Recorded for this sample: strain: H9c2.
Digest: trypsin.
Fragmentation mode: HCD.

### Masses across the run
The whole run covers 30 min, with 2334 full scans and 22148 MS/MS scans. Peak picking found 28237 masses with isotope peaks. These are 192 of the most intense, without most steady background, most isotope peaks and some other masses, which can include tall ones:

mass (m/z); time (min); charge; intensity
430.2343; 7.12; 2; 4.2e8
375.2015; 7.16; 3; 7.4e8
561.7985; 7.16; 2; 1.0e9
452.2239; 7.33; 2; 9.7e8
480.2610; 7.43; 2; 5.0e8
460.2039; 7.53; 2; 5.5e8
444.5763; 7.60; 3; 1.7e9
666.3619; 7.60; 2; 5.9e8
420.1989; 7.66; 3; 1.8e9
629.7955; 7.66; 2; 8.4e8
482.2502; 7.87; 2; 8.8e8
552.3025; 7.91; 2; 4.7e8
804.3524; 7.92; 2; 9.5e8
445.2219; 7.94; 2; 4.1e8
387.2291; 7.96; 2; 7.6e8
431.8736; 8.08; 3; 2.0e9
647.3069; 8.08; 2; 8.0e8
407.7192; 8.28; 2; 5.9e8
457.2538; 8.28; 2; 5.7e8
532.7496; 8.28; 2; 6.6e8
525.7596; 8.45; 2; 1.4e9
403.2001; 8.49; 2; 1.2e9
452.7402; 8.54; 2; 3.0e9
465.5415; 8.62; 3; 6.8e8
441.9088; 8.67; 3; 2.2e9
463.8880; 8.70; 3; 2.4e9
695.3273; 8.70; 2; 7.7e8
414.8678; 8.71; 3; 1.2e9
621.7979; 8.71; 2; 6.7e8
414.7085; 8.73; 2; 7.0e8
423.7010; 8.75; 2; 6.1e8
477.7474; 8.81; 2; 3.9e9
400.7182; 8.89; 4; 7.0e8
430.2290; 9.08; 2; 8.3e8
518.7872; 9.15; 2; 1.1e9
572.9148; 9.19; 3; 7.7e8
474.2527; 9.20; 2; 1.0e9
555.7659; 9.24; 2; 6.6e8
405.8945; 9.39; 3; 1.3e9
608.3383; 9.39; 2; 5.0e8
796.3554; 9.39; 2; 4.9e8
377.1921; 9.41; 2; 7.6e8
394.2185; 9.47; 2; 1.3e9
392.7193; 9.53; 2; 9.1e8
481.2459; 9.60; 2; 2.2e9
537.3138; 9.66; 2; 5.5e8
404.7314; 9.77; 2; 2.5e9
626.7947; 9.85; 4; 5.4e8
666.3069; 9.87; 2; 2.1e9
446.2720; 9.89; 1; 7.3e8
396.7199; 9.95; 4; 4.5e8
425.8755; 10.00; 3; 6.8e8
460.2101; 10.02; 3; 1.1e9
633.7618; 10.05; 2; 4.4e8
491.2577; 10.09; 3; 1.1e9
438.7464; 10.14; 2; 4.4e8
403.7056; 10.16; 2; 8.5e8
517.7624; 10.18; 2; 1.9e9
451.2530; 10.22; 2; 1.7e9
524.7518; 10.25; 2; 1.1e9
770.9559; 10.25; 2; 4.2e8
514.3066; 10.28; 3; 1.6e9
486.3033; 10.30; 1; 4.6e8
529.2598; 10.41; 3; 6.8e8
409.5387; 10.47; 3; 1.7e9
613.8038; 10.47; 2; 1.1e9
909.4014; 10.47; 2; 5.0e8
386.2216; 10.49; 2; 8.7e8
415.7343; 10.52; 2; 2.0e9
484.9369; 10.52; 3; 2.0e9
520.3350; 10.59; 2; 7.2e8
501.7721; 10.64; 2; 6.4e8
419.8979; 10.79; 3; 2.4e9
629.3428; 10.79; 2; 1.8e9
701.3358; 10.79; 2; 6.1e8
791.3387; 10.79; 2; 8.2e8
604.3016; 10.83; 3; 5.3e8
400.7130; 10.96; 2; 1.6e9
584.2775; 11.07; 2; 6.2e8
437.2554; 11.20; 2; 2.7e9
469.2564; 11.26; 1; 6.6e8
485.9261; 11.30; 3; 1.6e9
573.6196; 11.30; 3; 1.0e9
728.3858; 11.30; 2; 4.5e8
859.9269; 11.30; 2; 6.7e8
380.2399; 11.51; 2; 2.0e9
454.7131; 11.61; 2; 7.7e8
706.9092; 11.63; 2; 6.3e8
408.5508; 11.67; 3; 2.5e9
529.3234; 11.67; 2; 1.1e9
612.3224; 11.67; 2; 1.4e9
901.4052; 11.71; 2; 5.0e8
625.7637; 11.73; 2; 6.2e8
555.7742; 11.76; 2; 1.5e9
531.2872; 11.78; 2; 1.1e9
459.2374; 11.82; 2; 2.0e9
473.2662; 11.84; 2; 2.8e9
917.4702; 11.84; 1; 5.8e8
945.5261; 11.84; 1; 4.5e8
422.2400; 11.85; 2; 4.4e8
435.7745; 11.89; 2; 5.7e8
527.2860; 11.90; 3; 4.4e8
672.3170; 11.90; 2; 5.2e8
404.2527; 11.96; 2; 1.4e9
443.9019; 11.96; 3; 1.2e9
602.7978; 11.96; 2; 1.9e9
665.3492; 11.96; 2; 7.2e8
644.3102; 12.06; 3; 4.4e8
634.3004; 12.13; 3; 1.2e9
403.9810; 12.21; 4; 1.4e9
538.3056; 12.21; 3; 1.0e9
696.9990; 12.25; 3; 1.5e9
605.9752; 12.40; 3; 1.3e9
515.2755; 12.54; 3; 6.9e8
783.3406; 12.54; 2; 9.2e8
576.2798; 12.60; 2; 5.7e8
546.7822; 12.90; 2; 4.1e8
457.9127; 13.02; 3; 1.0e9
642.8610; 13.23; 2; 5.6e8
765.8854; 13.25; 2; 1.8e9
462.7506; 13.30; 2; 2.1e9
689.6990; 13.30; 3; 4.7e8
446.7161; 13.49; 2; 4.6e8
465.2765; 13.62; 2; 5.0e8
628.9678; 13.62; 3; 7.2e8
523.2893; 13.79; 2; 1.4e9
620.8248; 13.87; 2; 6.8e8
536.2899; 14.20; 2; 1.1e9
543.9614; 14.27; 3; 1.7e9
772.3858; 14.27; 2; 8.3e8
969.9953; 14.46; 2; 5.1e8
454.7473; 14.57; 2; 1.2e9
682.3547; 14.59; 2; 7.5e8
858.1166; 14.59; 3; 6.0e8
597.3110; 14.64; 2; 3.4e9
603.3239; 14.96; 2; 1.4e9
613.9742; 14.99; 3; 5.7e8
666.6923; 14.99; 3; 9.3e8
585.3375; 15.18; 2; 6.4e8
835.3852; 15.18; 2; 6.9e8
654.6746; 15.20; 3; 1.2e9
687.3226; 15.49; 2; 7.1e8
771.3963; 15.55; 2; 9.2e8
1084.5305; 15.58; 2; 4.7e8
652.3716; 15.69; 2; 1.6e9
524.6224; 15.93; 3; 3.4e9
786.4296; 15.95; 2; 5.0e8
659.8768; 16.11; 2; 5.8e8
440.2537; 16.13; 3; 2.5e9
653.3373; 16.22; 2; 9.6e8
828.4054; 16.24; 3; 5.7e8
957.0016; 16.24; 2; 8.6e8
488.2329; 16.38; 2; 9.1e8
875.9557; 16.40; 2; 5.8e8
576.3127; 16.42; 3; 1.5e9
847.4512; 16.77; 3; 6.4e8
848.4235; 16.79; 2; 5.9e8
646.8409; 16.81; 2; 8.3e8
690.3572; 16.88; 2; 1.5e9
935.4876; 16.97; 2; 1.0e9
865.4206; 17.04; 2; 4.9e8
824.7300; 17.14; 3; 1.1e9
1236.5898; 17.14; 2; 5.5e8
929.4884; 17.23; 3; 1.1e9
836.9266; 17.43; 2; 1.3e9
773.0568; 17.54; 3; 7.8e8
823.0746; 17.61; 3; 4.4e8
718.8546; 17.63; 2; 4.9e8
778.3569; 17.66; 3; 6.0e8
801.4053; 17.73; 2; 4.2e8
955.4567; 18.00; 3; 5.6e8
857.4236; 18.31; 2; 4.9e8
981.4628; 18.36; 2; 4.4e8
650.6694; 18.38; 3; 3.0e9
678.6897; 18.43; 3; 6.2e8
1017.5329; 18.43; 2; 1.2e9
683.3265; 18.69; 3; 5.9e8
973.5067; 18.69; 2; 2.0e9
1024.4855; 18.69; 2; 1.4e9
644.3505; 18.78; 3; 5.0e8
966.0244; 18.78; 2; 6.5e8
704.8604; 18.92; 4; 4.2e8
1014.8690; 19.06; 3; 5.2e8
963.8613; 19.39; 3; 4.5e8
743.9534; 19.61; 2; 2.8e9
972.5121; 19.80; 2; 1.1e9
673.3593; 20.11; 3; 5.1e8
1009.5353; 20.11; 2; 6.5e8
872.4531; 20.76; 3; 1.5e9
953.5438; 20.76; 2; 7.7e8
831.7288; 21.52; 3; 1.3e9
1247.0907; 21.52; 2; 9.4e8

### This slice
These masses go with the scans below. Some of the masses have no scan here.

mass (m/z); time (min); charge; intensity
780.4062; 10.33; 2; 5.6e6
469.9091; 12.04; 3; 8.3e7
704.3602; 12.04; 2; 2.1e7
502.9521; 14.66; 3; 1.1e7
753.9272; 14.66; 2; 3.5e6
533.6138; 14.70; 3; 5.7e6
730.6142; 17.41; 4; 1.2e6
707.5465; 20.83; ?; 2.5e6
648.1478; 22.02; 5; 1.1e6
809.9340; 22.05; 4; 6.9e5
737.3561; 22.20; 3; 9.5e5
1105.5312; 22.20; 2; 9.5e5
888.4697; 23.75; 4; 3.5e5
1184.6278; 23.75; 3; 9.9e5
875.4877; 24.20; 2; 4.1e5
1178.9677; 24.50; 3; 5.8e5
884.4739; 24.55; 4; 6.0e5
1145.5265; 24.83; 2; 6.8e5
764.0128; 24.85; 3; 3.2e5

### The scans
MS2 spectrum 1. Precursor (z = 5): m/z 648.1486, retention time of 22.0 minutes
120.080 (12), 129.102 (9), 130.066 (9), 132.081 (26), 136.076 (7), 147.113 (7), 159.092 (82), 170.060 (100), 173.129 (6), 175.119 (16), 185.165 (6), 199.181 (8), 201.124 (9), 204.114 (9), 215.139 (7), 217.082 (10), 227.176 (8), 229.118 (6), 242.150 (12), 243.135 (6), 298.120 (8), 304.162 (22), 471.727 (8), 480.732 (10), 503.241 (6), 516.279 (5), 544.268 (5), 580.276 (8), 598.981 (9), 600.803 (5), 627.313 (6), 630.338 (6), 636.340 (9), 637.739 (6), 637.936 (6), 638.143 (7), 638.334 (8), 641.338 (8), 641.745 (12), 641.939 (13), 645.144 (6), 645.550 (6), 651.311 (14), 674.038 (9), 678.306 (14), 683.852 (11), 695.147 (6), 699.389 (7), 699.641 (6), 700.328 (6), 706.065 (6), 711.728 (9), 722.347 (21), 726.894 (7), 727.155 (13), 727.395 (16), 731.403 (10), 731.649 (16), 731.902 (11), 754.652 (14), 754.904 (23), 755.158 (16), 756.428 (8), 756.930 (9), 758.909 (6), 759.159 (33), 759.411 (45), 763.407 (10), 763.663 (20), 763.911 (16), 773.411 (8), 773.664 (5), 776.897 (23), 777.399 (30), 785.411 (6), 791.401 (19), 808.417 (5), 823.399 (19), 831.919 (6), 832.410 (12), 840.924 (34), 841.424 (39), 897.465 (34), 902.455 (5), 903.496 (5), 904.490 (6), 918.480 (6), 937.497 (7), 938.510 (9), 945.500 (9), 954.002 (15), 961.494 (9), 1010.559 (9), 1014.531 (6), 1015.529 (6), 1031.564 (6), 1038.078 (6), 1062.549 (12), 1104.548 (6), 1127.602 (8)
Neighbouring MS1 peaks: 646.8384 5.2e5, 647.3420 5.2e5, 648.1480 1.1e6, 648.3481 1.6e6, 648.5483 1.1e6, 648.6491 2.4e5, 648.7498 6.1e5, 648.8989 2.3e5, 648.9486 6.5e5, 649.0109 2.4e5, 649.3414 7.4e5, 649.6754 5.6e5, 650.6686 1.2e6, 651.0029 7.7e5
Suggested sequence: WQEYRELVLLLLQWIRHHTAAFEER, probability 0.99
Explained peaks: imm F = 120.080; imm Y = 136.076; imm W = 159.092; y1 = 175.119; b2-NH3 = 298.120; y2 = 304.162; y8-H2O^2 = 471.727; y8^2 = 480.732; b7^2 = 503.241; b8-NH3^2 = 544.268; y4 = 580.276; b9-NH3^2 = 600.803; y10^2 = 627.313; y15^3 = 636.340; y5 = 651.311; y16^3 = 674.038; y11^2 = 683.852; y17^3 = 711.728; y6 = 722.347; y12^2 = 776.897; y12^2 isotope = 777.399; y7 = 823.399; y13-H2O^2 = 831.919; y13-NH3^2 = 832.410; y13^2 = 840.924; y13^2 isotope = 841.424; y14^2 = 897.465; y15-NH3^2 = 945.500; y15^2 = 954.002; y16^2 = 1010.559; b8 = 1104.548

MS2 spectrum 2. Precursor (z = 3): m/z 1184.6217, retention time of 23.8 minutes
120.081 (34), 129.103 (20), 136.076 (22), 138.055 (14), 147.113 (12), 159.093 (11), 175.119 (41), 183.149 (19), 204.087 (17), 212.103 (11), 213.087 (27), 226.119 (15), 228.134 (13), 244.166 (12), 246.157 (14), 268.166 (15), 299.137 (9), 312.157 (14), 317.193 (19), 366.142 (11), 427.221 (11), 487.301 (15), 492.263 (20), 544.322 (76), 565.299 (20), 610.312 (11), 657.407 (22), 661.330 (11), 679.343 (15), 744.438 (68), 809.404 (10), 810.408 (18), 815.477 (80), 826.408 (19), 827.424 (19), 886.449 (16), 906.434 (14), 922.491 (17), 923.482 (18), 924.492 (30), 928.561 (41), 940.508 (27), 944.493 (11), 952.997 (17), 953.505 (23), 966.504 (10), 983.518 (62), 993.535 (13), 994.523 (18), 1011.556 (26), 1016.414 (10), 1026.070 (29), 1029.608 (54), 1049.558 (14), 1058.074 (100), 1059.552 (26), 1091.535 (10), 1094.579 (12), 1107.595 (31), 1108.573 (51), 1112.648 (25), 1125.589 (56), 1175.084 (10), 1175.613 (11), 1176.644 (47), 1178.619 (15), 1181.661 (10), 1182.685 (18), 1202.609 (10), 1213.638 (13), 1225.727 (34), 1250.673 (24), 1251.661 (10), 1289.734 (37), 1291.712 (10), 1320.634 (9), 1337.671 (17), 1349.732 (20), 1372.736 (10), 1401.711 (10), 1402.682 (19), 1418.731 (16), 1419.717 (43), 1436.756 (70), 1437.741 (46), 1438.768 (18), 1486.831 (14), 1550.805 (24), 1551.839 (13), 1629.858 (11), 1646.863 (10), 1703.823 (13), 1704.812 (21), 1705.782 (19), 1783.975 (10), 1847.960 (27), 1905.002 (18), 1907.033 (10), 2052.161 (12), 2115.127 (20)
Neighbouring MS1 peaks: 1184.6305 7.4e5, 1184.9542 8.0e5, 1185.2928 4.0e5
Suggested sequence: QKIEEAQLANPDVPLGPAENFLM(ox)TLASIGGLAAR with an M+1 precursor, probability 0.99
Explained peaks: b2-H2O^2 = 120.081; y1 = 175.119; internal-NP = 212.103; internal-PD = 213.087; internal-GPA = 226.119; internal-IGG = 228.134; y2 = 246.157; internal-PLG = 268.166; internal-PDV = 312.157; y3 = 317.193; y5 = 487.301; y6 = 544.322; internal-PLGPAE = 565.299; b5-H2O = 610.312; y7 = 657.407; y8 = 744.438; b7-H2O = 809.404; b7-NH3 = 810.408; y9 = 815.477; b7 = 827.424; b8-H2O = 922.491; b8-NH3 = 923.482; y18^2 = 924.492; y10 = 928.561; b8 = 940.508; y19-NH3^2 = 944.493; y19^2 = 952.997; y19^2 isotope = 953.505; b9-H2O = 993.535; b9-NH3 = 994.523; b9 = 1011.556; y21-CH4SO^2 = 1026.070; y11 = 1029.608; y21-NH3^2 = 1049.558; y21^2 = 1058.074; y22^2 = 1107.595; b10-NH3 = 1108.573; y12-CH4SO = 1112.648; b10 = 1125.589; y12 = 1176.644; precursor-NH3^3 = 1178.619; y24^2 = 1213.638; y13-CH4SO = 1225.727; y13 = 1289.734; b12-NH3 = 1320.634; b12 = 1337.671; b13-H2O = 1418.731; b13-NH3 = 1419.717; b13 = 1436.756; b15-NH3 = 1629.858; b15 = 1646.863; y18-CH4SO = 1783.975; y18 = 1847.960; y19 = 1905.002; y21 = 2115.127

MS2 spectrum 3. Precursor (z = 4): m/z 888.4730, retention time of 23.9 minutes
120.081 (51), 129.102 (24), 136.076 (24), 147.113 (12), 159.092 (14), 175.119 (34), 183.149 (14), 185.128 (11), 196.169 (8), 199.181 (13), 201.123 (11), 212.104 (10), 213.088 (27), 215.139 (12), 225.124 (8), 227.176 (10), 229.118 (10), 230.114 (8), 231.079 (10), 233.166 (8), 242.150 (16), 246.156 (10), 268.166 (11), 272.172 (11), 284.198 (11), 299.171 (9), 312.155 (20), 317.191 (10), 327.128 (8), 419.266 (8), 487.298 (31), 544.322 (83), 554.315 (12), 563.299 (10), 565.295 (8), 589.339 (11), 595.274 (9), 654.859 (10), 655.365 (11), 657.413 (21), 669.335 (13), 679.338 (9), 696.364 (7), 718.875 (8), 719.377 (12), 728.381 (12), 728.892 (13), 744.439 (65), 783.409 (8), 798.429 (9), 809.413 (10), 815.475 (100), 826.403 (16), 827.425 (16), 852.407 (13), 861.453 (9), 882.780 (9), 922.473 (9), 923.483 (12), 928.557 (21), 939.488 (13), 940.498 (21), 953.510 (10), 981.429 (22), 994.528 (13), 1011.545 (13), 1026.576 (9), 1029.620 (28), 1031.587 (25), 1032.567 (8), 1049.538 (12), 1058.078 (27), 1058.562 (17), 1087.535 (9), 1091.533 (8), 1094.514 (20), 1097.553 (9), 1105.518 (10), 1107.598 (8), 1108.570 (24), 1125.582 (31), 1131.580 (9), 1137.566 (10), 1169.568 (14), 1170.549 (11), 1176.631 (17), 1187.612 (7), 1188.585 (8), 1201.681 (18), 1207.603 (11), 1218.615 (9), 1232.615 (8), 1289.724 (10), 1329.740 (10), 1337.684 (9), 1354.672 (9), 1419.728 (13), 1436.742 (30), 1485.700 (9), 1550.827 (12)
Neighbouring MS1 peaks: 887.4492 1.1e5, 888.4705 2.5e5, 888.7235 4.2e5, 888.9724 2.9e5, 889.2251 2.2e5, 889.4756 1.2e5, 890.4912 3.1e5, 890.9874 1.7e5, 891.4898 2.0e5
Suggested sequence: QKIEEAQLANPDVPLGPAENFLM(ox)TLASIGGLAAR, probability 0.98
Explained peaks: b2-H2O^2 = 120.081; y1 = 175.119; internal-LA = 185.128; internal-SI = 201.123; internal-NP = 212.104; internal-PD = 213.088; internal-TL = 215.139; internal-QL = 242.150; y2 = 246.156; internal-PLG = 268.166; internal-LAN = 299.171; internal-PDV = 312.155; y3 = 317.191; internal-NPD = 327.128; y5 = 487.298; y6 = 544.322; b10^2 = 563.299; internal-PLGPAE = 565.295; y7 = 657.413; b12^2 = 669.335; b13^2 = 718.875; b13^2 isotope = 719.377; y8 = 744.439; b7-H2O = 809.413; y9 = 815.475; b7 = 827.425; b8-NH3 = 923.483; y10 = 928.557; b8 = 940.498; b9-NH3 = 994.528; b9 = 1011.545; y11 = 1029.620; b20-NH3^2 = 1049.538; y21^2 = 1058.078; y22^2 = 1107.598; b10-NH3 = 1108.570; b10 = 1125.582; b21^2 = 1131.580; y12 = 1176.631; y13 = 1289.724; b12 = 1337.684; b13-NH3 = 1419.728; b13 = 1436.742; y15 = 1550.827

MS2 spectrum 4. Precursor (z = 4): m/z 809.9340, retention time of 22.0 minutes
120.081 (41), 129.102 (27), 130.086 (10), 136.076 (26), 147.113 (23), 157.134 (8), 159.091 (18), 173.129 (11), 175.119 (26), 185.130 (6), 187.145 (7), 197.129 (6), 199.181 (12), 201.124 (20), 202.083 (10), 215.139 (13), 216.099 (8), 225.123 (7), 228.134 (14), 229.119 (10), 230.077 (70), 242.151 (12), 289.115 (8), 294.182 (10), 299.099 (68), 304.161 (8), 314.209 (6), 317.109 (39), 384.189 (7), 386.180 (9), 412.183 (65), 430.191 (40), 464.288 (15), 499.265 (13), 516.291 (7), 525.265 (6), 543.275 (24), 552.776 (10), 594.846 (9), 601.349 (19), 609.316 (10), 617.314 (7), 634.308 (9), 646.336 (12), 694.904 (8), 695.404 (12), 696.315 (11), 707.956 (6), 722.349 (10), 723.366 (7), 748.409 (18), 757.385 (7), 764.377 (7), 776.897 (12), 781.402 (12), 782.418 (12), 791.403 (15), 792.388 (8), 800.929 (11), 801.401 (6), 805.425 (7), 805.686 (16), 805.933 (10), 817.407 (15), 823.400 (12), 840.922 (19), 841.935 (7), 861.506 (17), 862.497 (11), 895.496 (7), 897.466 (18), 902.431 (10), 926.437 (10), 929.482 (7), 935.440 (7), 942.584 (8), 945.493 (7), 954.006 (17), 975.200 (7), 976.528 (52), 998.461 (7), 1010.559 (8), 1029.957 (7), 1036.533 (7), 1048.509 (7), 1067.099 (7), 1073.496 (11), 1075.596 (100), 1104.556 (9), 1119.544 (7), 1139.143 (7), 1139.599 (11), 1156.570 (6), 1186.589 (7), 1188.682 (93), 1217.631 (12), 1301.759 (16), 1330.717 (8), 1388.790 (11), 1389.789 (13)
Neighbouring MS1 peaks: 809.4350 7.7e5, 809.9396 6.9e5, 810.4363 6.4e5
Same neutral mass as scan 1, in a different charge state and at about the same time. Recurring here: that scan's y2, y6, y7, y12^2, y13^2, y14^2, y15^2 and y16^2.
Suggested sequence: WQEYRELVLLLLQWIRHHTAAFEER, probability 0.90
Explained peaks: imm F = 120.081; imm Y = 136.076; imm W = 159.091; y1 = 175.119; y2 = 304.161; b8^2 = 552.776; b9^2 = 609.316; y6 = 722.349; y12^2 = 776.897; precursor-H2O^4 = 805.425; precursor-NH3^4 = 805.686; precursor-NH3^4 isotope = 805.933; y7 = 823.400; y13^2 = 840.922; y14^2 = 897.466; y15-NH3^2 = 945.493; y15^2 = 954.006; y16^2 = 1010.559; y17^2 = 1067.099; b8 = 1104.556; b17^2 = 1139.143; b9 = 1217.631; b10 = 1330.717
Probably co-isolated: NDSIIVDIFHGLFK, 2+, precursor 809.43. Ions: y1 = 147.113; b2 = 230.077; y2 = 294.182; b3 = 317.109; b4 = 430.191; y4 = 464.288; b5 = 543.275; y5 = 601.349; y7 = 861.506; y8 = 976.528; y9 = 1075.596; y10 = 1188.682; y11 = 1301.759; y12 = 1388.790

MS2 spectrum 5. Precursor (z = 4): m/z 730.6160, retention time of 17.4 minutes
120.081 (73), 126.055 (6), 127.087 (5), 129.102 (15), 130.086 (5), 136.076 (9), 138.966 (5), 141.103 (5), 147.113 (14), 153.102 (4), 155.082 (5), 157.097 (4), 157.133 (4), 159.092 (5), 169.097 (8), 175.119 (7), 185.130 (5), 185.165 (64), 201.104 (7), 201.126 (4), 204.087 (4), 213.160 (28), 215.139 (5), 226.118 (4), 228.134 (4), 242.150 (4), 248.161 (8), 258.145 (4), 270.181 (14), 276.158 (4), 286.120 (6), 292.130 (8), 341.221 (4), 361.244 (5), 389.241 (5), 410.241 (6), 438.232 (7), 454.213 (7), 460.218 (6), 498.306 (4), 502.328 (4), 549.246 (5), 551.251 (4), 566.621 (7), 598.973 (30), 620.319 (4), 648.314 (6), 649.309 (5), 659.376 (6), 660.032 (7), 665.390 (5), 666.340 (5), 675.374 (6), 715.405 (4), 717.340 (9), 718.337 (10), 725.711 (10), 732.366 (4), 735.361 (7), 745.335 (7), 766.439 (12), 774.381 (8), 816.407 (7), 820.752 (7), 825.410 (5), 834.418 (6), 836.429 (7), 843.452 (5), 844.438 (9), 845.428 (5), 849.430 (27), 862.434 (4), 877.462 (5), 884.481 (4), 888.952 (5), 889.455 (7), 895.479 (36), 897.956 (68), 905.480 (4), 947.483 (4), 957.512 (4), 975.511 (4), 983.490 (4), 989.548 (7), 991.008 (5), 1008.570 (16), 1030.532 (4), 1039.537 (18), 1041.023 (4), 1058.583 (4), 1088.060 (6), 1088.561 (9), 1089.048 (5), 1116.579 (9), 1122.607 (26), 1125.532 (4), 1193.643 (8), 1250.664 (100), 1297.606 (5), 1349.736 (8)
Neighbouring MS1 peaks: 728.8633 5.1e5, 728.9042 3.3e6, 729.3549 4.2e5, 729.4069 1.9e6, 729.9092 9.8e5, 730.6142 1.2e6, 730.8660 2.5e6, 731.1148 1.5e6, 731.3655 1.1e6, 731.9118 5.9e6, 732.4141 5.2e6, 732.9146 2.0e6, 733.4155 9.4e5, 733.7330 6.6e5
Suggested sequence: SGFPAPMGPPSVPPSFRPEDELEHLTK, probability 0.99
Explained peaks: imm F = 120.081; y1-H2O = 129.102; y1-NH3 = 130.086; y1 = 147.113; y2 = 248.161; b3 = 292.130; y3 = 361.244; internal-PAPMG = 454.213; b5 = 460.218; y4 = 498.306; y14^3 = 566.621; y15^3 = 598.973; a8 = 717.340; y19^3 = 725.711; b8 = 745.335; y22^3 = 820.752; y23^3 = 844.438; y14^2 = 849.430; y15-H2O^2 = 888.952; y15-NH3^2 = 889.455; y15^2 = 897.956; y16^2 = 947.483; y17^2 = 991.008; y18-H2O^2 = 1030.532; y18^2 = 1039.537; y19^2 = 1088.060; y19^2 isotope = 1088.561; y20^2 = 1116.579; b12 = 1125.532

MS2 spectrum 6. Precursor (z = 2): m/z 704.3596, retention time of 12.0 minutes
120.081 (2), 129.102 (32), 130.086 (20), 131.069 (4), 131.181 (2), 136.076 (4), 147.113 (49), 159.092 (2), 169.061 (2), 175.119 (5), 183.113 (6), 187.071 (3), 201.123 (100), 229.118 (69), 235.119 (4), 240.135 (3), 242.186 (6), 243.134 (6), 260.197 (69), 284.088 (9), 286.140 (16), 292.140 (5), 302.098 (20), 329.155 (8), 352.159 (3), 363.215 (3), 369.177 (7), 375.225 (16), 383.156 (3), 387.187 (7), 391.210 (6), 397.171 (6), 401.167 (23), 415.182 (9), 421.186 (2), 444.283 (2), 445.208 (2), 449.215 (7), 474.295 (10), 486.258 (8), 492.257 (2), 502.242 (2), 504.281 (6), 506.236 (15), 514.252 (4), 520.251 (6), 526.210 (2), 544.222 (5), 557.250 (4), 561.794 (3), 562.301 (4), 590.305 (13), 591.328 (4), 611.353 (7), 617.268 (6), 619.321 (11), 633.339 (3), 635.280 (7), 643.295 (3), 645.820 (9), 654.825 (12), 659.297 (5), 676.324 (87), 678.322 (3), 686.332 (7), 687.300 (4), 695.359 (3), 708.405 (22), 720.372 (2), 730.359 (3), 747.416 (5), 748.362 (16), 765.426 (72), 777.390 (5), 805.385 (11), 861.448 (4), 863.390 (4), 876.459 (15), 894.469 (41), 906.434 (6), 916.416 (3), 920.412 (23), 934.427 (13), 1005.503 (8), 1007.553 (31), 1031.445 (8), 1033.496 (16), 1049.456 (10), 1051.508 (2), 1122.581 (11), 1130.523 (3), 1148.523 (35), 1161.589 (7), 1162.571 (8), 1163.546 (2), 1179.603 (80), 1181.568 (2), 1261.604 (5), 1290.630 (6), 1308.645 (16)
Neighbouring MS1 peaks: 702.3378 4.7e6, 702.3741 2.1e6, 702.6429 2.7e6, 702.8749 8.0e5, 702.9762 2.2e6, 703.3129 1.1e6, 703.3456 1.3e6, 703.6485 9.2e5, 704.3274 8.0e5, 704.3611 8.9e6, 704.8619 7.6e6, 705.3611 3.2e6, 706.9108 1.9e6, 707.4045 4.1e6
Suggested sequence: VEGDLEGPHVDIK, probability 0.99
Explained peaks: y1-H2O = 129.102; y1-NH3 = 130.086; y1 = 147.113; internal-EG-H2O = 169.061; internal-EG = 187.071; a2 = 201.123; b2 = 229.118; internal-PH = 235.119; y2-H2O = 242.186; internal-LE = 243.134; y2 = 260.197; internal-EGD-H2O = 284.088; b3 = 286.140; internal-GPH = 292.140; internal-EGD = 302.098; internal-HVD = 352.159; y3 = 375.225; b4-H2O = 383.156; internal-GPHV = 391.210; b4 = 401.167; internal-EGDL = 415.182; internal-EGPH = 421.186; internal-PHVD = 449.215; y4 = 474.295; a5 = 486.258; y9^2 = 504.281; b5 = 514.252; y10^2 = 561.794; internal-PHVDI = 562.301; y11^2 = 590.305; y5 = 611.353; b6 = 643.295; y12-H2O^2 = 645.820; y12^2 = 654.825; precursor-H2O^2 = 695.359; y6 = 708.405; y7-H2O = 747.416; y7 = 765.426; y8-H2O = 876.459; y8 = 894.469; a9 = 906.434; b9-H2O = 916.416; b9 = 934.427; a10 = 1005.503; y9 = 1007.553; b10 = 1033.496; y10 = 1122.581; b11 = 1148.523; y11-H2O = 1161.589; y11-NH3 = 1162.571; y11 = 1179.603; b12 = 1261.604; y12-H2O = 1290.630; y12 = 1308.645

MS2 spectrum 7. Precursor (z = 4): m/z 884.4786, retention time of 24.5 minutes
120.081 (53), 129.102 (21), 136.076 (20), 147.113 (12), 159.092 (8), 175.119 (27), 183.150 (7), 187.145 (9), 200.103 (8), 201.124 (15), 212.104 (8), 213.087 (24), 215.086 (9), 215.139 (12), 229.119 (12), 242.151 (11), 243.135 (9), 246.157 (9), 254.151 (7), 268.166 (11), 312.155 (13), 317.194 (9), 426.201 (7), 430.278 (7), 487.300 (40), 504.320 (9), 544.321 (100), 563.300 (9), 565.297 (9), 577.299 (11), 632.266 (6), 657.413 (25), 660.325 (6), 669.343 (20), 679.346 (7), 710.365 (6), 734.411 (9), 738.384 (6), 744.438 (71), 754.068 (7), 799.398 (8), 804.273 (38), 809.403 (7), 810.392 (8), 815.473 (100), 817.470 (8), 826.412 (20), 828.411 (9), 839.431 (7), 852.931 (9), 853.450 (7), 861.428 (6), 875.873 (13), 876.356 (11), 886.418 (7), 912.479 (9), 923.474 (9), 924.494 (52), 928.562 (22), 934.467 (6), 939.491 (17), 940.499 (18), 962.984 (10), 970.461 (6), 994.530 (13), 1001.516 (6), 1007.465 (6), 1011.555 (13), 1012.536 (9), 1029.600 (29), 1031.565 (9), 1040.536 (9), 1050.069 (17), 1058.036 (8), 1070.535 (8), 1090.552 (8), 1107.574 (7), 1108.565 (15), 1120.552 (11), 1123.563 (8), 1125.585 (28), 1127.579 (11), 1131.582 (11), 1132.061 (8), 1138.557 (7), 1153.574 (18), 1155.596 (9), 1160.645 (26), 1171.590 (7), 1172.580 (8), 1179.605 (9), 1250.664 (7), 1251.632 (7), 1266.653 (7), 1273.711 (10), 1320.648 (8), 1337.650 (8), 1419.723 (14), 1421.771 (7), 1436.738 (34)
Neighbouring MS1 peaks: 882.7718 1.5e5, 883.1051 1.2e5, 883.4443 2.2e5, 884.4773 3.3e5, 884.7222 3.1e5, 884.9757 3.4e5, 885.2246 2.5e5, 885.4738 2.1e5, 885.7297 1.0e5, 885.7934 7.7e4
Against scan 3, this peptide measures about 15.98 Da lighter. Recurring here: scan 3's y3, y5, y6, y7, y8, y9, y10 and y11. Shifted by that mass, divided by the ion's charge: that scan's y12 to 1160.645, y21^2 to 1050.069.
Suggested sequence: QKIEEAQLANPDVPLGPAENFLMTLASIGGLAAR, probability 0.90
Explained peaks: b2-H2O^2 = 120.081; y1 = 175.119; internal-TL-CO = 187.145; internal-AQ = 200.103; internal-SI = 201.124; internal-NP = 212.104; internal-PD = 213.087; internal-TL = 215.139; internal-QL = 242.151; internal-IE = 243.135; y2 = 246.157; internal-PLG = 268.166; internal-PDV = 312.155; y3 = 317.194; internal-NPDV = 426.201; y4 = 430.278; y5 = 487.300; y6 = 544.321; b10^2 = 563.300; internal-PLGPAE = 565.297; y7 = 657.413; b12-H2O^2 = 660.325; b12^2 = 669.343; b13-NH3^2 = 710.365; y8 = 744.438; b7-H2O = 809.403; b7-NH3 = 810.392; y9 = 815.473; b8-NH3 = 923.474; y10 = 928.562; b8 = 940.499; b9-NH3 = 994.530; b9 = 1011.555; y11 = 1029.600; y21^2 = 1050.069; b20^2 = 1058.036; b10-H2O = 1107.574; b10-NH3 = 1108.565; b10 = 1125.585; b21^2 = 1131.582; y12 = 1160.645; b22-NH3^2 = 1179.605; y13 = 1273.711; b12-NH3 = 1320.648; b12 = 1337.650; b13-NH3 = 1419.723; b13 = 1436.738

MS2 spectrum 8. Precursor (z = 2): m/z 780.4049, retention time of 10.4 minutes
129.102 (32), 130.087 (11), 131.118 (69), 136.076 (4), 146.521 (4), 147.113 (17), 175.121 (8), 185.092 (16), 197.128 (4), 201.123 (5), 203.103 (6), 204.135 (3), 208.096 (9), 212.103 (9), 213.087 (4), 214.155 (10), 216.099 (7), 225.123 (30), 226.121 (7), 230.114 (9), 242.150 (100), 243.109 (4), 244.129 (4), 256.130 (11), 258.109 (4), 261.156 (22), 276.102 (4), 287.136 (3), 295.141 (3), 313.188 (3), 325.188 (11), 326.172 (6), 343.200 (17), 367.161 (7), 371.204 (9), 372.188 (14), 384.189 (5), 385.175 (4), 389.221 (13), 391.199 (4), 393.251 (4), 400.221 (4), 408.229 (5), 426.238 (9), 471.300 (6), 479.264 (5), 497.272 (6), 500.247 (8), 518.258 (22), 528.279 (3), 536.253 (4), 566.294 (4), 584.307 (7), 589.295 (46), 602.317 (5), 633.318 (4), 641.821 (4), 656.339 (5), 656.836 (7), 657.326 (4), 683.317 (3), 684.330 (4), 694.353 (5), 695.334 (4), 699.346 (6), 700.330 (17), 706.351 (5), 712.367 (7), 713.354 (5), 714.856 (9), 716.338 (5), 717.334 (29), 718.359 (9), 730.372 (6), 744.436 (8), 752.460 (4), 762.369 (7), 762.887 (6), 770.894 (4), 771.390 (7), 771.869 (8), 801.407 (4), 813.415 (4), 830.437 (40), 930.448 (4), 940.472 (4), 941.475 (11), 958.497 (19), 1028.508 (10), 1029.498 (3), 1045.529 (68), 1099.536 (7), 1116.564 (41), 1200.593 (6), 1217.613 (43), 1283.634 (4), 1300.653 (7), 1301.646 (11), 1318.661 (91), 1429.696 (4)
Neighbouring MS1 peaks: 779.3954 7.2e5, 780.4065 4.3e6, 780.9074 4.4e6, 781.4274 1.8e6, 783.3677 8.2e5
Suggested sequence: LQTTASQLQAEQNK, probability 0.99
Explained peaks: y1-H2O = 129.102; y1-NH3 = 130.087; y1 = 147.113; internal-TT-H2O = 185.092; internal-TT = 203.103; internal-QT-H2O = 212.103; a2 = 214.155; internal-SQ = 216.099; b2-NH3 = 225.123; internal-QT = 230.114; b2 = 242.150; internal-QN = 243.109; y2-NH3 = 244.129; internal-EQ = 258.109; y2 = 261.156; internal-ASQ = 287.136; internal-LQA = 313.188; b3-H2O = 325.188; b3-NH3 = 326.172; b3 = 343.200; y3-H2O = 371.204; y3-NH3 = 372.188; internal-ASQL = 400.221; b4-H2O = 426.238; b5-H2O = 497.272; y4-H2O = 500.247; y4 = 518.258; b6-H2O = 584.307; y5 = 589.295; b6 = 602.317; y6-H2O = 699.346; y6-NH3 = 700.330; b7-H2O = 712.367; b7-NH3 = 713.354; y13-H2O^2 = 714.856; b7 = 730.372; y7-NH3 = 813.415; y7 = 830.437; y8-NH3 = 941.475; y8 = 958.497; y9-NH3 = 1028.508; y9 = 1045.529; y10-NH3 = 1099.536; y10 = 1116.564; y11-NH3 = 1200.593; y11 = 1217.613; y12-H2O = 1300.653; y12-NH3 = 1301.646; y12 = 1318.661; y13-NH3 = 1429.696

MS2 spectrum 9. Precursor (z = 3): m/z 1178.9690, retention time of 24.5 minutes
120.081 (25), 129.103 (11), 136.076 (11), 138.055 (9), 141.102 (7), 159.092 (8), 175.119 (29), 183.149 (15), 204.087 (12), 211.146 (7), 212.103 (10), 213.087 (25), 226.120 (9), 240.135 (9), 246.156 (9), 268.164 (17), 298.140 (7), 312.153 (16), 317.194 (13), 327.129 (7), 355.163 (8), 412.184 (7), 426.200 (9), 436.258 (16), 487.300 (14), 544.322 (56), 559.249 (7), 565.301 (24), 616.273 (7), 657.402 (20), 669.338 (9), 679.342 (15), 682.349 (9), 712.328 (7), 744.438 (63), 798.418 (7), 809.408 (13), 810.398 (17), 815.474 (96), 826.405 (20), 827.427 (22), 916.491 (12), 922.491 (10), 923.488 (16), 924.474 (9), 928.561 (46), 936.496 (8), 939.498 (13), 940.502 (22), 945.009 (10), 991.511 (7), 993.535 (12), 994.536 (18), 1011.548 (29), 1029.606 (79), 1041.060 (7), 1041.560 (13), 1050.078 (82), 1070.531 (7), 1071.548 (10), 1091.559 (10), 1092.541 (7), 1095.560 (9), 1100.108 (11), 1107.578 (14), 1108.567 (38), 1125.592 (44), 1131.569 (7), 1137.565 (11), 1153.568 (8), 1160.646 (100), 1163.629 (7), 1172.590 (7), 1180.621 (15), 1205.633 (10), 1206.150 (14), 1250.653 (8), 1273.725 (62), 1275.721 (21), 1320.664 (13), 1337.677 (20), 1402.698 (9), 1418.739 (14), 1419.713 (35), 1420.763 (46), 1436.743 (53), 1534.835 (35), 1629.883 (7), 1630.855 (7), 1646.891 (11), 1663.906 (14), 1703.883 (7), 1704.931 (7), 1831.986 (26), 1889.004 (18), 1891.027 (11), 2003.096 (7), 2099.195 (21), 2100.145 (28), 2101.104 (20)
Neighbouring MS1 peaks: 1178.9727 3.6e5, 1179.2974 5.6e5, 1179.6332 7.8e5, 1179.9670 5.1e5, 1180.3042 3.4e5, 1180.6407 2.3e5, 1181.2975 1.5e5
Same neutral mass as scan 7, in a different charge state and at about the same time. The peaks in common include that scan's y7, y8, y9, y10, y11, y12, y13 and y21^2.
Suggested sequence: QKIEEAQLANPDVPLGPAENFLMTLASIGGLAAR, probability 0.90
Explained peaks: b2-H2O^2 = 120.081; y1 = 175.119; internal-PL-CO = 183.149; internal-PL = 211.146; internal-NP = 212.103; internal-PD = 213.087; internal-GPA = 226.120; b2-NH3 = 240.135; y2 = 246.156; internal-PLG = 268.164; internal-PAE = 298.140; internal-PDV = 312.153; y3 = 317.194; internal-NPD = 327.129; internal-GPAE = 355.163; internal-PAEN = 412.184; internal-NPDV = 426.200; internal-PLGPA = 436.258; y5 = 487.300; y6 = 544.322; internal-PAENF = 559.249; internal-PLGPAE = 565.301; y7 = 657.402; b12^2 = 669.338; b6-NH3 = 682.349; y8 = 744.438; b7-H2O = 809.408; b7-NH3 = 810.398; y9 = 815.474; b7 = 827.427; y18^2 = 916.491; b8-H2O = 922.491; b8-NH3 = 923.488; y10 = 928.561; b18^2 = 936.496; b8 = 940.502; y19^2 = 945.009; b9-H2O = 993.535; b9-NH3 = 994.536; b9 = 1011.548; y11 = 1029.606; y21-H2O^2 = 1041.060; y21-NH3^2 = 1041.560; y21^2 = 1050.078; b10-H2O = 1107.578; b10-NH3 = 1108.567; b10 = 1125.592; b21^2 = 1131.569; y12 = 1160.646; y24^2 = 1205.633; y13 = 1273.725; b12-NH3 = 1320.664; b12 = 1337.677; y28^2 = 1418.739; b13-NH3 = 1419.713; b13 = 1436.743; y15 = 1534.835; y32-H2O^2 = 1630.855; b15 = 1646.891; y16 = 1663.906; b16 = 1703.883; y18 = 1831.986; y19 = 1889.004

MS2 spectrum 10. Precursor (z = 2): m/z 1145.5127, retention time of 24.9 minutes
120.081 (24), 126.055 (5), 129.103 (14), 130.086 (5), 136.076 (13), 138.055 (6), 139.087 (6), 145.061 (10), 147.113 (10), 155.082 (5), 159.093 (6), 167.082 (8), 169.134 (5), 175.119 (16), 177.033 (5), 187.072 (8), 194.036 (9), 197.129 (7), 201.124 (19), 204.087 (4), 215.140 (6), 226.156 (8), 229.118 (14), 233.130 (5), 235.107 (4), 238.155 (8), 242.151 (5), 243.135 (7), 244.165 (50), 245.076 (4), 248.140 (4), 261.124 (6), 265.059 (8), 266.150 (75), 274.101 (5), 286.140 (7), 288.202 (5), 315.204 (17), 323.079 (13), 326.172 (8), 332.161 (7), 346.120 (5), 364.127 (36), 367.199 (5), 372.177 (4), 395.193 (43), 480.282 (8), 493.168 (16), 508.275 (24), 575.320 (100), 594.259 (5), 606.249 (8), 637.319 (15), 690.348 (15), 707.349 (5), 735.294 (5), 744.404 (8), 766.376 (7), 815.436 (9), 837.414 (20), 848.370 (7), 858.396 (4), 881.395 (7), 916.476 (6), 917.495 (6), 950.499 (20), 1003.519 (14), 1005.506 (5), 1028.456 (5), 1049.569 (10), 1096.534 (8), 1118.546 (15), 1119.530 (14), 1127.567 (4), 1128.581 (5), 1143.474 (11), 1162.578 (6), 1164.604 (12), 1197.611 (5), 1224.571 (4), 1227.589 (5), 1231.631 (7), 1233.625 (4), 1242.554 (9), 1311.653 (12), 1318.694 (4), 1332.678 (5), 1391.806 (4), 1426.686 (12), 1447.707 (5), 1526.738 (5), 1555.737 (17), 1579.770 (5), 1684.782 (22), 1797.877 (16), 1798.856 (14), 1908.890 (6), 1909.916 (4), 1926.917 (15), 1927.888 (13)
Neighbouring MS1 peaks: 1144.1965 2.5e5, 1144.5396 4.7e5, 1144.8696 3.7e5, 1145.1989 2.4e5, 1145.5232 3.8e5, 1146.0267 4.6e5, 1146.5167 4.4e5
Suggested sequence: S(ph)PVELEEDFDVIFDPYAPK, probability 0.99
Explained peaks: imm F = 120.081; y1-H2O = 129.103; y1-NH3 = 130.086; imm Y = 136.076; y1 = 147.113; b2-H3PO4 = 167.082; internal-PV-CO = 169.134; internal-PV = 197.129; internal-VE-CO = 201.124; internal-EL-CO = 215.140; y2-H2O = 226.156; internal-VE = 229.118; internal-PY-CO = 233.130; internal-YA = 235.107; internal-EL = 243.135; y2 = 244.165; internal-ED = 245.076; internal-PY = 261.124; b2 = 265.059; b3-H3PO4 = 266.150; y3 = 315.204; internal-PVE = 326.172; internal-PYA = 332.161; b3-H2O = 346.120; b3 = 364.127; internal-ELE = 372.177; b4-H3PO4 = 395.193; b4 = 493.168; b5-H3PO4 = 508.275; y5 = 575.320; b5 = 606.249; b6-H3PO4 = 637.319; y6 = 690.348; b6 = 735.294; y7 = 837.414; b8-H3PO4 = 881.395; y8 = 950.499; b9-H3PO4 = 1028.456; y9 = 1049.569; precursor-H3PO4^2 = 1096.534; b10-H3PO4 = 1143.474; y10 = 1164.604; b11-H3PO4 = 1242.554; y11 = 1311.653; y12 = 1426.686; y13 = 1555.737; y14 = 1684.782; y15 = 1797.877; y16-H2O = 1908.890; y16 = 1926.917

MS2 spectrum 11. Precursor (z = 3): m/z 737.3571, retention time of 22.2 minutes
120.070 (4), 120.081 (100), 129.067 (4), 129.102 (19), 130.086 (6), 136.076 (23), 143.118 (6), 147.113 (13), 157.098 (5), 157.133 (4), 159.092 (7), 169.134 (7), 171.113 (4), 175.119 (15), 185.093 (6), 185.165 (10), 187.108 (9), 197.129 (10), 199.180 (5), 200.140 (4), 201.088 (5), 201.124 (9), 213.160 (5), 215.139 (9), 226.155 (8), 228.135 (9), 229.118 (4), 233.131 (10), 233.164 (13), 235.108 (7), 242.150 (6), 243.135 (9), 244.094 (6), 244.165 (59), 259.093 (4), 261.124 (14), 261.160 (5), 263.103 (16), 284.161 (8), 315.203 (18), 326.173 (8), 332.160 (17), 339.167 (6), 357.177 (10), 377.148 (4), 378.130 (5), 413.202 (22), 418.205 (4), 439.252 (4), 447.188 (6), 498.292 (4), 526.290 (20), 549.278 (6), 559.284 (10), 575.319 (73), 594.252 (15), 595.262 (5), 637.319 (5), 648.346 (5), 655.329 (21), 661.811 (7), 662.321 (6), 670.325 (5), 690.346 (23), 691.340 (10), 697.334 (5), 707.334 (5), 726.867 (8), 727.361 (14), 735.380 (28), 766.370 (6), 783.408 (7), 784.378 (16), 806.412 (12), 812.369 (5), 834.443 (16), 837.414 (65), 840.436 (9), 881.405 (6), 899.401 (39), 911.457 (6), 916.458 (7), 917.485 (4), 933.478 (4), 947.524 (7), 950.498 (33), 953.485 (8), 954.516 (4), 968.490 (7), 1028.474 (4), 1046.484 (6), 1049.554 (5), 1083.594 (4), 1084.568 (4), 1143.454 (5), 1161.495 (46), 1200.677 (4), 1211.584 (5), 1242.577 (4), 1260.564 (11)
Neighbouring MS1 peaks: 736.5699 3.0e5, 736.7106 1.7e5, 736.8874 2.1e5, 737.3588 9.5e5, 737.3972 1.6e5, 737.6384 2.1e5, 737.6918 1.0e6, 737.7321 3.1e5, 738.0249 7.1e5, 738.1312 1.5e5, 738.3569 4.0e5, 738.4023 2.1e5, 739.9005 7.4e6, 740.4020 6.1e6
Relative to scan 10, the neutral mass is about 79.96 Da lighter. The peaks in common include that scan's y1, y2, y3, y5, y6, y7 and y8. Moved by the same mass: that scan's b2 to 185.093, b3 to 284.161, b4 to 413.202, b5 to 526.290, b6 to 655.329.
Suggested sequence: SPVELEEDFDVIFDPYAPK, probability 0.98
Explained peaks: imm F = 120.081; y1-H2O = 129.102; y1-NH3 = 130.086; imm Y = 136.076; y1 = 147.113; a2 = 157.098; internal-PV-CO = 169.134; b2 = 185.093; internal-VI-CO = 185.165; internal-PV = 197.129; internal-VE-CO = 201.124; internal-VI = 213.160; internal-EL-CO = 215.139; y2-H2O = 226.155; internal-VE = 229.118; internal-PY-CO = 233.131; internal-IF-CO = 233.164; internal-YA = 235.108; internal-EL = 243.135; y2 = 244.165; internal-EE = 259.093; internal-PY = 261.124; internal-IF = 261.160; internal-DF = 263.103; b3 = 284.161; y3 = 315.203; internal-PVE = 326.173; internal-PYA = 332.160; internal-DFD = 378.130; b4 = 413.202; internal-DPYA = 447.188; a5 = 498.292; b5 = 526.290; y5 = 575.319; b6-H2O = 637.319; b6 = 655.329; y6 = 690.346; b7-H2O = 766.370; b7 = 784.378; y7 = 837.414; b8 = 899.401; y8-NH3 = 933.478; y8 = 950.498; b10 = 1161.495; b11 = 1260.564

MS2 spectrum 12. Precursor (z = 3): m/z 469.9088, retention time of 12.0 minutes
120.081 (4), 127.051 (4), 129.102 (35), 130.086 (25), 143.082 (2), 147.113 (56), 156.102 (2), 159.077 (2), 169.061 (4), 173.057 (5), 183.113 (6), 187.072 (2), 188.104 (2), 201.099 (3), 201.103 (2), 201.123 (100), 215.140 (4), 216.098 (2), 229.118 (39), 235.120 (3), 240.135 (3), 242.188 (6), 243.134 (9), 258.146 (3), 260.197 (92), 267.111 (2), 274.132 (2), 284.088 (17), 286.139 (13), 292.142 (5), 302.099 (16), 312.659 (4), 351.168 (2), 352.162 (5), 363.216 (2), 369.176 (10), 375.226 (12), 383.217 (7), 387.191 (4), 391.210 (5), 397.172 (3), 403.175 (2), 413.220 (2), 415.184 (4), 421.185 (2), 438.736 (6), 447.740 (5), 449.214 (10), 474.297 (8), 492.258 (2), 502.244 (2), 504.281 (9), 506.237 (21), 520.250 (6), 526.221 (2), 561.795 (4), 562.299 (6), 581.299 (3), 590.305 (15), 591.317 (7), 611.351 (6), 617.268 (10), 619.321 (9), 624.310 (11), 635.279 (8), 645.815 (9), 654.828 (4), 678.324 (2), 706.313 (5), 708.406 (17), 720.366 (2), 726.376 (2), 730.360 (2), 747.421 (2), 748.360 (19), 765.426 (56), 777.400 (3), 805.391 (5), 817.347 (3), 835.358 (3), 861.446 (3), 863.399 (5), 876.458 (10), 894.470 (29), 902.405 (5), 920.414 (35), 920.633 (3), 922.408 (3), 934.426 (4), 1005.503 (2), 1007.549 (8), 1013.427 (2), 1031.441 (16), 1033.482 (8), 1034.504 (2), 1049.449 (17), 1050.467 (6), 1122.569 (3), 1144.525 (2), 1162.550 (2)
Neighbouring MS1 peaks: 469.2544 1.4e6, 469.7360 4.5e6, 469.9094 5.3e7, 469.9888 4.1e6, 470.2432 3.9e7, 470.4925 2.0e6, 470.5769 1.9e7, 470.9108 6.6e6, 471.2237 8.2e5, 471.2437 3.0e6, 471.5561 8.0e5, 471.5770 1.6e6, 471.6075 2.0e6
The same neutral mass as scan 6, at another charge and at about the same time. Recurring here: scan 6's y7, y8, y9, y9^2, y10, y10^2, y11^2 and y12^2.
Suggested sequence: VEGDLEGPHVDIK, probability 0.99
Explained peaks: y1-H2O = 129.102; y1-NH3 = 130.086; y1 = 147.113; internal-EG-CO = 159.077; internal-EG-H2O = 169.061; internal-GD = 173.057; internal-EG = 187.072; a2 = 201.123; internal-LE-CO = 215.140; b2 = 229.118; internal-PH = 235.120; y2-H2O = 242.188; internal-LE = 243.134; a3 = 258.146; y2 = 260.197; internal-EGD-H2O = 284.088; b3 = 286.139; internal-GPH = 292.142; internal-EGD = 302.099; internal-HVD = 352.162; y3 = 375.226; y7^2 = 383.217; internal-GPHV = 391.210; internal-EGDL = 415.184; internal-EGPH = 421.185; y8-H2O^2 = 438.736; y8^2 = 447.740; internal-PHVD = 449.214; y4 = 474.297; y9^2 = 504.281; y10^2 = 561.795; internal-PHVDI = 562.299; y11-H2O^2 = 581.299; y11^2 = 590.305; y5 = 611.351; y12-H2O^2 = 645.815; y12^2 = 654.828; y6 = 708.406; y7-H2O = 747.421; y7 = 765.426; y8-H2O = 876.458; y8 = 894.470; b9 = 934.426; y9 = 1007.549; y10 = 1122.569

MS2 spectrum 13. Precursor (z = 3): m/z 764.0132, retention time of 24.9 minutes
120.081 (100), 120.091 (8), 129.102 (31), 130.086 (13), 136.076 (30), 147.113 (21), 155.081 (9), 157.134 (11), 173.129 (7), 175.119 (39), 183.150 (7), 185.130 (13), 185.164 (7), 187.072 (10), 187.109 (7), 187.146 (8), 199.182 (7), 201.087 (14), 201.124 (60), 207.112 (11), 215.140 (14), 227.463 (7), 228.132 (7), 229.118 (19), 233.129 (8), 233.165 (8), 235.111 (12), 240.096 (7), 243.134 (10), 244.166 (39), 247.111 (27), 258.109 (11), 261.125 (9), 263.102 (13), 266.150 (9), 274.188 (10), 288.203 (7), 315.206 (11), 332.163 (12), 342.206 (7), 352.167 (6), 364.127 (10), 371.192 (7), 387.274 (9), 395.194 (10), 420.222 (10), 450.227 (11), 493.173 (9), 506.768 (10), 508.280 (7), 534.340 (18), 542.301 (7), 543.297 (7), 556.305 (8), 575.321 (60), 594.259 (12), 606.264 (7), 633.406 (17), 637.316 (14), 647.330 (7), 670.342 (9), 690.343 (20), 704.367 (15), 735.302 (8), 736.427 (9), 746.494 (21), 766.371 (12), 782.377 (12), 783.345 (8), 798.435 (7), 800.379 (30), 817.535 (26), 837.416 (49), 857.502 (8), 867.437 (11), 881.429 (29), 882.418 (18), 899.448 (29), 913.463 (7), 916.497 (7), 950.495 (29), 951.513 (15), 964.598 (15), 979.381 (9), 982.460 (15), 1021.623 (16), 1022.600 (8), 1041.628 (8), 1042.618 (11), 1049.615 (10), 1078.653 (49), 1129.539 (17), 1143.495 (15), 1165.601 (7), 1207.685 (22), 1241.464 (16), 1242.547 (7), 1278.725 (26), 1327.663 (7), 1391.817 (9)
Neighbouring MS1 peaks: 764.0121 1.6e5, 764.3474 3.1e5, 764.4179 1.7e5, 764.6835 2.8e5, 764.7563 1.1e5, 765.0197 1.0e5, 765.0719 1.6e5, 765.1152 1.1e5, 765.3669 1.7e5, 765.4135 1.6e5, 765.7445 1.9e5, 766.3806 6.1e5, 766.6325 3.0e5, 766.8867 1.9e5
Same neutral mass as scan 10, in a different charge state and at about the same time. Shared peaks include scan 10's b6, y1, y2, y3, y5, y6, y7 and y8.
Suggested sequence: S(ph)PVELEEDFDVIFDPYAPK, probability 0.98
Explained peaks: imm F = 120.081; y1-H2O = 129.102; y1-NH3 = 130.086; imm Y = 136.076; y1 = 147.113; y2 = 244.166; b3-H3PO4 = 266.150; y3 = 315.206; internal-PYA = 332.163; internal-VEL = 342.206; b3 = 364.127; b4-H3PO4 = 395.194; b4 = 493.173; b5-H3PO4 = 508.280; y5 = 575.321; b5 = 606.264; b6-H3PO4 = 637.316; y11-H2O^2 = 647.330; y6 = 690.343; b6 = 735.302; b7-H3PO4 = 766.371; y7 = 837.416; y15^2 = 899.448; y8 = 950.495; b8 = 979.381; b10-H3PO4 = 1143.495; b10 = 1241.464; b11-H3PO4 = 1242.547

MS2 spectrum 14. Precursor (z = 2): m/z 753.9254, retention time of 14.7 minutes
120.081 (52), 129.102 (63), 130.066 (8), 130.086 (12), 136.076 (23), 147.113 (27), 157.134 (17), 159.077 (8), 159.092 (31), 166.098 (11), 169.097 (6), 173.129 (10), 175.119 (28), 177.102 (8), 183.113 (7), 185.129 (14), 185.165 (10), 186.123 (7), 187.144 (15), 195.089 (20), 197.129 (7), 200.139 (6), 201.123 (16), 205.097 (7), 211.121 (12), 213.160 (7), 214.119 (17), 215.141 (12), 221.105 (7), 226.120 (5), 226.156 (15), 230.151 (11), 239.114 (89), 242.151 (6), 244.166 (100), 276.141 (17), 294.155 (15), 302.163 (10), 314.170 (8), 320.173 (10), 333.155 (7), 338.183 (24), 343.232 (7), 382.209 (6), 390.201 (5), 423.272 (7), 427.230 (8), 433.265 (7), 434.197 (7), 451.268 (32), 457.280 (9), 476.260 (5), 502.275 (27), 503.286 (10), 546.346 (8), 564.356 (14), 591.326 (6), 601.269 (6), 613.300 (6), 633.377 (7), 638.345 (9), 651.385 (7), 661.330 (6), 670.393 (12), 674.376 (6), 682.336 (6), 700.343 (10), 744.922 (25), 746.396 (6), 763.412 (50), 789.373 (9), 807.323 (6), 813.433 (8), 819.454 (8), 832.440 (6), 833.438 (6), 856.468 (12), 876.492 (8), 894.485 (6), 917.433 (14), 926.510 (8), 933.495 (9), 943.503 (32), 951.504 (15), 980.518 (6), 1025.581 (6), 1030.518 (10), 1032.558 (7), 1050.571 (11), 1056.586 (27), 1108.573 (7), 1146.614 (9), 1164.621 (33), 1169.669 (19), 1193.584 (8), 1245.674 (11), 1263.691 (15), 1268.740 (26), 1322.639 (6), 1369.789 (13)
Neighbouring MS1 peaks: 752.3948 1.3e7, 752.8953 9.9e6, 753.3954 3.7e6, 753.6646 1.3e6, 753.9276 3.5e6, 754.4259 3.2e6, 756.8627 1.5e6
Suggested sequence: HTVIISWGGVNVPK, probability 0.99
Explained peaks: y1-H2O = 129.102; y1-NH3 = 130.086; y1 = 147.113; imm W = 159.092; internal-TV-CO = 173.129; internal-TV-H2O = 183.113; internal-VI-CO = 185.165; internal-VN-CO = 186.123; internal-VP = 197.129; internal-TV = 201.123; a2 = 211.121; internal-VI = 213.160; internal-VN = 214.119; b2-H2O = 221.105; y2-H2O = 226.156; b2 = 239.114; y2 = 244.166; b3-H2O = 320.173; b3 = 338.183; y3 = 343.232; a4 = 423.272; b4 = 451.268; y4 = 457.280; b9^2 = 476.260; b5-H2O = 546.346; b5 = 564.356; b6-H2O = 633.377; b6 = 651.385; y7 = 670.393; precursor-H2O^2 = 744.922; b7-H2O = 819.454; y8 = 856.468; b8 = 894.485; b9-H2O = 933.495; y9 = 943.503; b9 = 951.504; b10-H2O = 1032.558; b10 = 1050.571; y10 = 1056.586; b11-H2O = 1146.614; b11 = 1164.621; y11 = 1169.669; b12-H2O = 1245.674; b12 = 1263.691; y12 = 1268.740; y13 = 1369.789

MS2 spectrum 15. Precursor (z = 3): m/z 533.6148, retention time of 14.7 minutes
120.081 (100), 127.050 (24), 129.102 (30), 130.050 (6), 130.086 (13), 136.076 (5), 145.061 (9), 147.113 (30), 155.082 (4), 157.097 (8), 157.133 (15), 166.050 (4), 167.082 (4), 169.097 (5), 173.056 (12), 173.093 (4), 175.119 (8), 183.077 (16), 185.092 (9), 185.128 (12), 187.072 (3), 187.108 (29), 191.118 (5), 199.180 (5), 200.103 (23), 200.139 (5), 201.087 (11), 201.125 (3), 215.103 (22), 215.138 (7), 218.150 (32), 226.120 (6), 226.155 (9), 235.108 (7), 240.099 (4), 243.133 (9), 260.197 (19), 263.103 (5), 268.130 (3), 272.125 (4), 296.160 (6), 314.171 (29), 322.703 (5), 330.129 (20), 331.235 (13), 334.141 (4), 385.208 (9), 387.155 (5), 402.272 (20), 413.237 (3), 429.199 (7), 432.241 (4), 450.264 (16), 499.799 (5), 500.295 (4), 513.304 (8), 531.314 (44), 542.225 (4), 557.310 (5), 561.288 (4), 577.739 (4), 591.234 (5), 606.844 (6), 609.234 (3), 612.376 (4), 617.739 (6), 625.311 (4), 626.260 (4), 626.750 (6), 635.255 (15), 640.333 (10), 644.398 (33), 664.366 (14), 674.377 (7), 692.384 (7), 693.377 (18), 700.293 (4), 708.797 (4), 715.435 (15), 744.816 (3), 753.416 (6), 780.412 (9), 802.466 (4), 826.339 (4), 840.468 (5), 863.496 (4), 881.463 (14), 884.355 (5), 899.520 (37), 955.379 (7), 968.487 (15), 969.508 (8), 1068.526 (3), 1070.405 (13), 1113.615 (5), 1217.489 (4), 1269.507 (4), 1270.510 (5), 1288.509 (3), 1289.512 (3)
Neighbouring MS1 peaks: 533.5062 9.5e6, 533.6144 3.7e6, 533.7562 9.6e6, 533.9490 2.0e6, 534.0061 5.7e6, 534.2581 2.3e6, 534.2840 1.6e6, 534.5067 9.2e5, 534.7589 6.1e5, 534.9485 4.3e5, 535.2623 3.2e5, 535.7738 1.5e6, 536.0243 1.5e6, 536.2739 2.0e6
Suggested sequence: GDVDVDVPKLEGDLK, probability 0.99
Explained peaks: y1-H2O = 129.102; y1-NH3 = 130.086; a2 = 145.061; y1 = 147.113; b2 = 173.056; y2 = 260.197; b3 = 272.125; b4 = 387.155; y4 = 432.241; y8^2 = 450.264; y9^2 = 499.799; y10^2 = 557.310; y5 = 561.288; y11^2 = 606.844; y12^2 = 664.366; y6 = 674.377; y7 = 802.466; y8 = 899.520; y10 = 1113.615

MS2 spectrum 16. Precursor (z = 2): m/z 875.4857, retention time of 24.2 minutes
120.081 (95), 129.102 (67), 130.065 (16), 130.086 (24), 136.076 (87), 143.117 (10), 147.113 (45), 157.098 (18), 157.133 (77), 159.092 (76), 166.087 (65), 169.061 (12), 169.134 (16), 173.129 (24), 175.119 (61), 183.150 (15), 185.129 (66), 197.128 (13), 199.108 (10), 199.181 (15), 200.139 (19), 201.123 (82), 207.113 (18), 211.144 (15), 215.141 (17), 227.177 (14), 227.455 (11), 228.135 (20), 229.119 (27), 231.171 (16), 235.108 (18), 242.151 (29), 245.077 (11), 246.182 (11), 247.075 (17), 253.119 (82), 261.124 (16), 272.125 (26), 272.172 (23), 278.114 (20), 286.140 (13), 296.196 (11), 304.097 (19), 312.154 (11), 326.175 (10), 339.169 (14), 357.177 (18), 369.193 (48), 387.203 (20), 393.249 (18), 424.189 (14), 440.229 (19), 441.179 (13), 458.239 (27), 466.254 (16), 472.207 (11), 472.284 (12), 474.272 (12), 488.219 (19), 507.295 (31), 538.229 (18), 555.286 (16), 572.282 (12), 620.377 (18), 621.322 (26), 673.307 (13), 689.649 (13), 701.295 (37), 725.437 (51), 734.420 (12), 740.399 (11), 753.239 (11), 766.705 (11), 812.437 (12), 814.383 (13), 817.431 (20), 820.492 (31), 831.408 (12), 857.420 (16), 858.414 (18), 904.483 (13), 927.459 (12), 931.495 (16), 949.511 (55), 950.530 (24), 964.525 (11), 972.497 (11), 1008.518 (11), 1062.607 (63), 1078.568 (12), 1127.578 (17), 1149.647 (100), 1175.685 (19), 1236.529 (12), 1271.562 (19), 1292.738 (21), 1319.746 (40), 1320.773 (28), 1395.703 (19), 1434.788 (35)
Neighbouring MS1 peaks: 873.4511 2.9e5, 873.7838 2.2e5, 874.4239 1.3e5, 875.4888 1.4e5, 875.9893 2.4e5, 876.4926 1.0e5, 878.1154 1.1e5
Suggested sequence: ALMDGLSLESLLNFVK, probability 0.90
Explained peaks: imm F = 120.081; y1-H2O = 129.102; y1-NH3 = 130.086; y1 = 147.113; a2 = 157.133; b2 = 185.129; y2 = 246.182; internal-DGL = 286.140; internal-MDG = 304.097; y3 = 393.249; internal-LNFV = 474.272; b5 = 488.219; y4 = 507.295; y5 = 620.377; y7 = 820.492; y9 = 1062.607; y10 = 1149.647; y12 = 1319.746; y13 = 1434.788

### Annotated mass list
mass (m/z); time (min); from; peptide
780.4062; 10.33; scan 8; LQTTASQLQAEQNK
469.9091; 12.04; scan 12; VEGDLEGPHVDIK
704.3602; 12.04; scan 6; VEGDLEGPHVDIK
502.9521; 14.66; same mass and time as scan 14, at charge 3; HTVIISWGGVNVPK
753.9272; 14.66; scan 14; HTVIISWGGVNVPK
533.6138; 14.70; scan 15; GDVDVDVPKLEGDLK
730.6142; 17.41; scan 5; SGFPAPMGPPSVPPSFRPEDELEHLTK
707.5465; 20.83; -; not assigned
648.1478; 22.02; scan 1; WQEYRELVLLLLQWIRHHTAAFEER
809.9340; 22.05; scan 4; WQEYRELVLLLLQWIRHHTAAFEER
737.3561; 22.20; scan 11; SPVELEEDFDVIFDPYAPK
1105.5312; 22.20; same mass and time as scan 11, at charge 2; SPVELEEDFDVIFDPYAPK
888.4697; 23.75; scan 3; QKIEEAQLANPDVPLGPAENFLM(ox)TLASIGGLAAR
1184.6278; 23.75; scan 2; QKIEEAQLANPDVPLGPAENFLM(ox)TLASIGGLAAR with an M+1 precursor
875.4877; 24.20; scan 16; ALMDGLSLESLLNFVK
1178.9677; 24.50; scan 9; QKIEEAQLANPDVPLGPAENFLMTLASIGGLAAR
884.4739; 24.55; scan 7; QKIEEAQLANPDVPLGPAENFLMTLASIGGLAAR
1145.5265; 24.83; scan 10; S(ph)PVELEEDFDVIFDPYAPK
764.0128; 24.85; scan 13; S(ph)PVELEEDFDVIFDPYAPK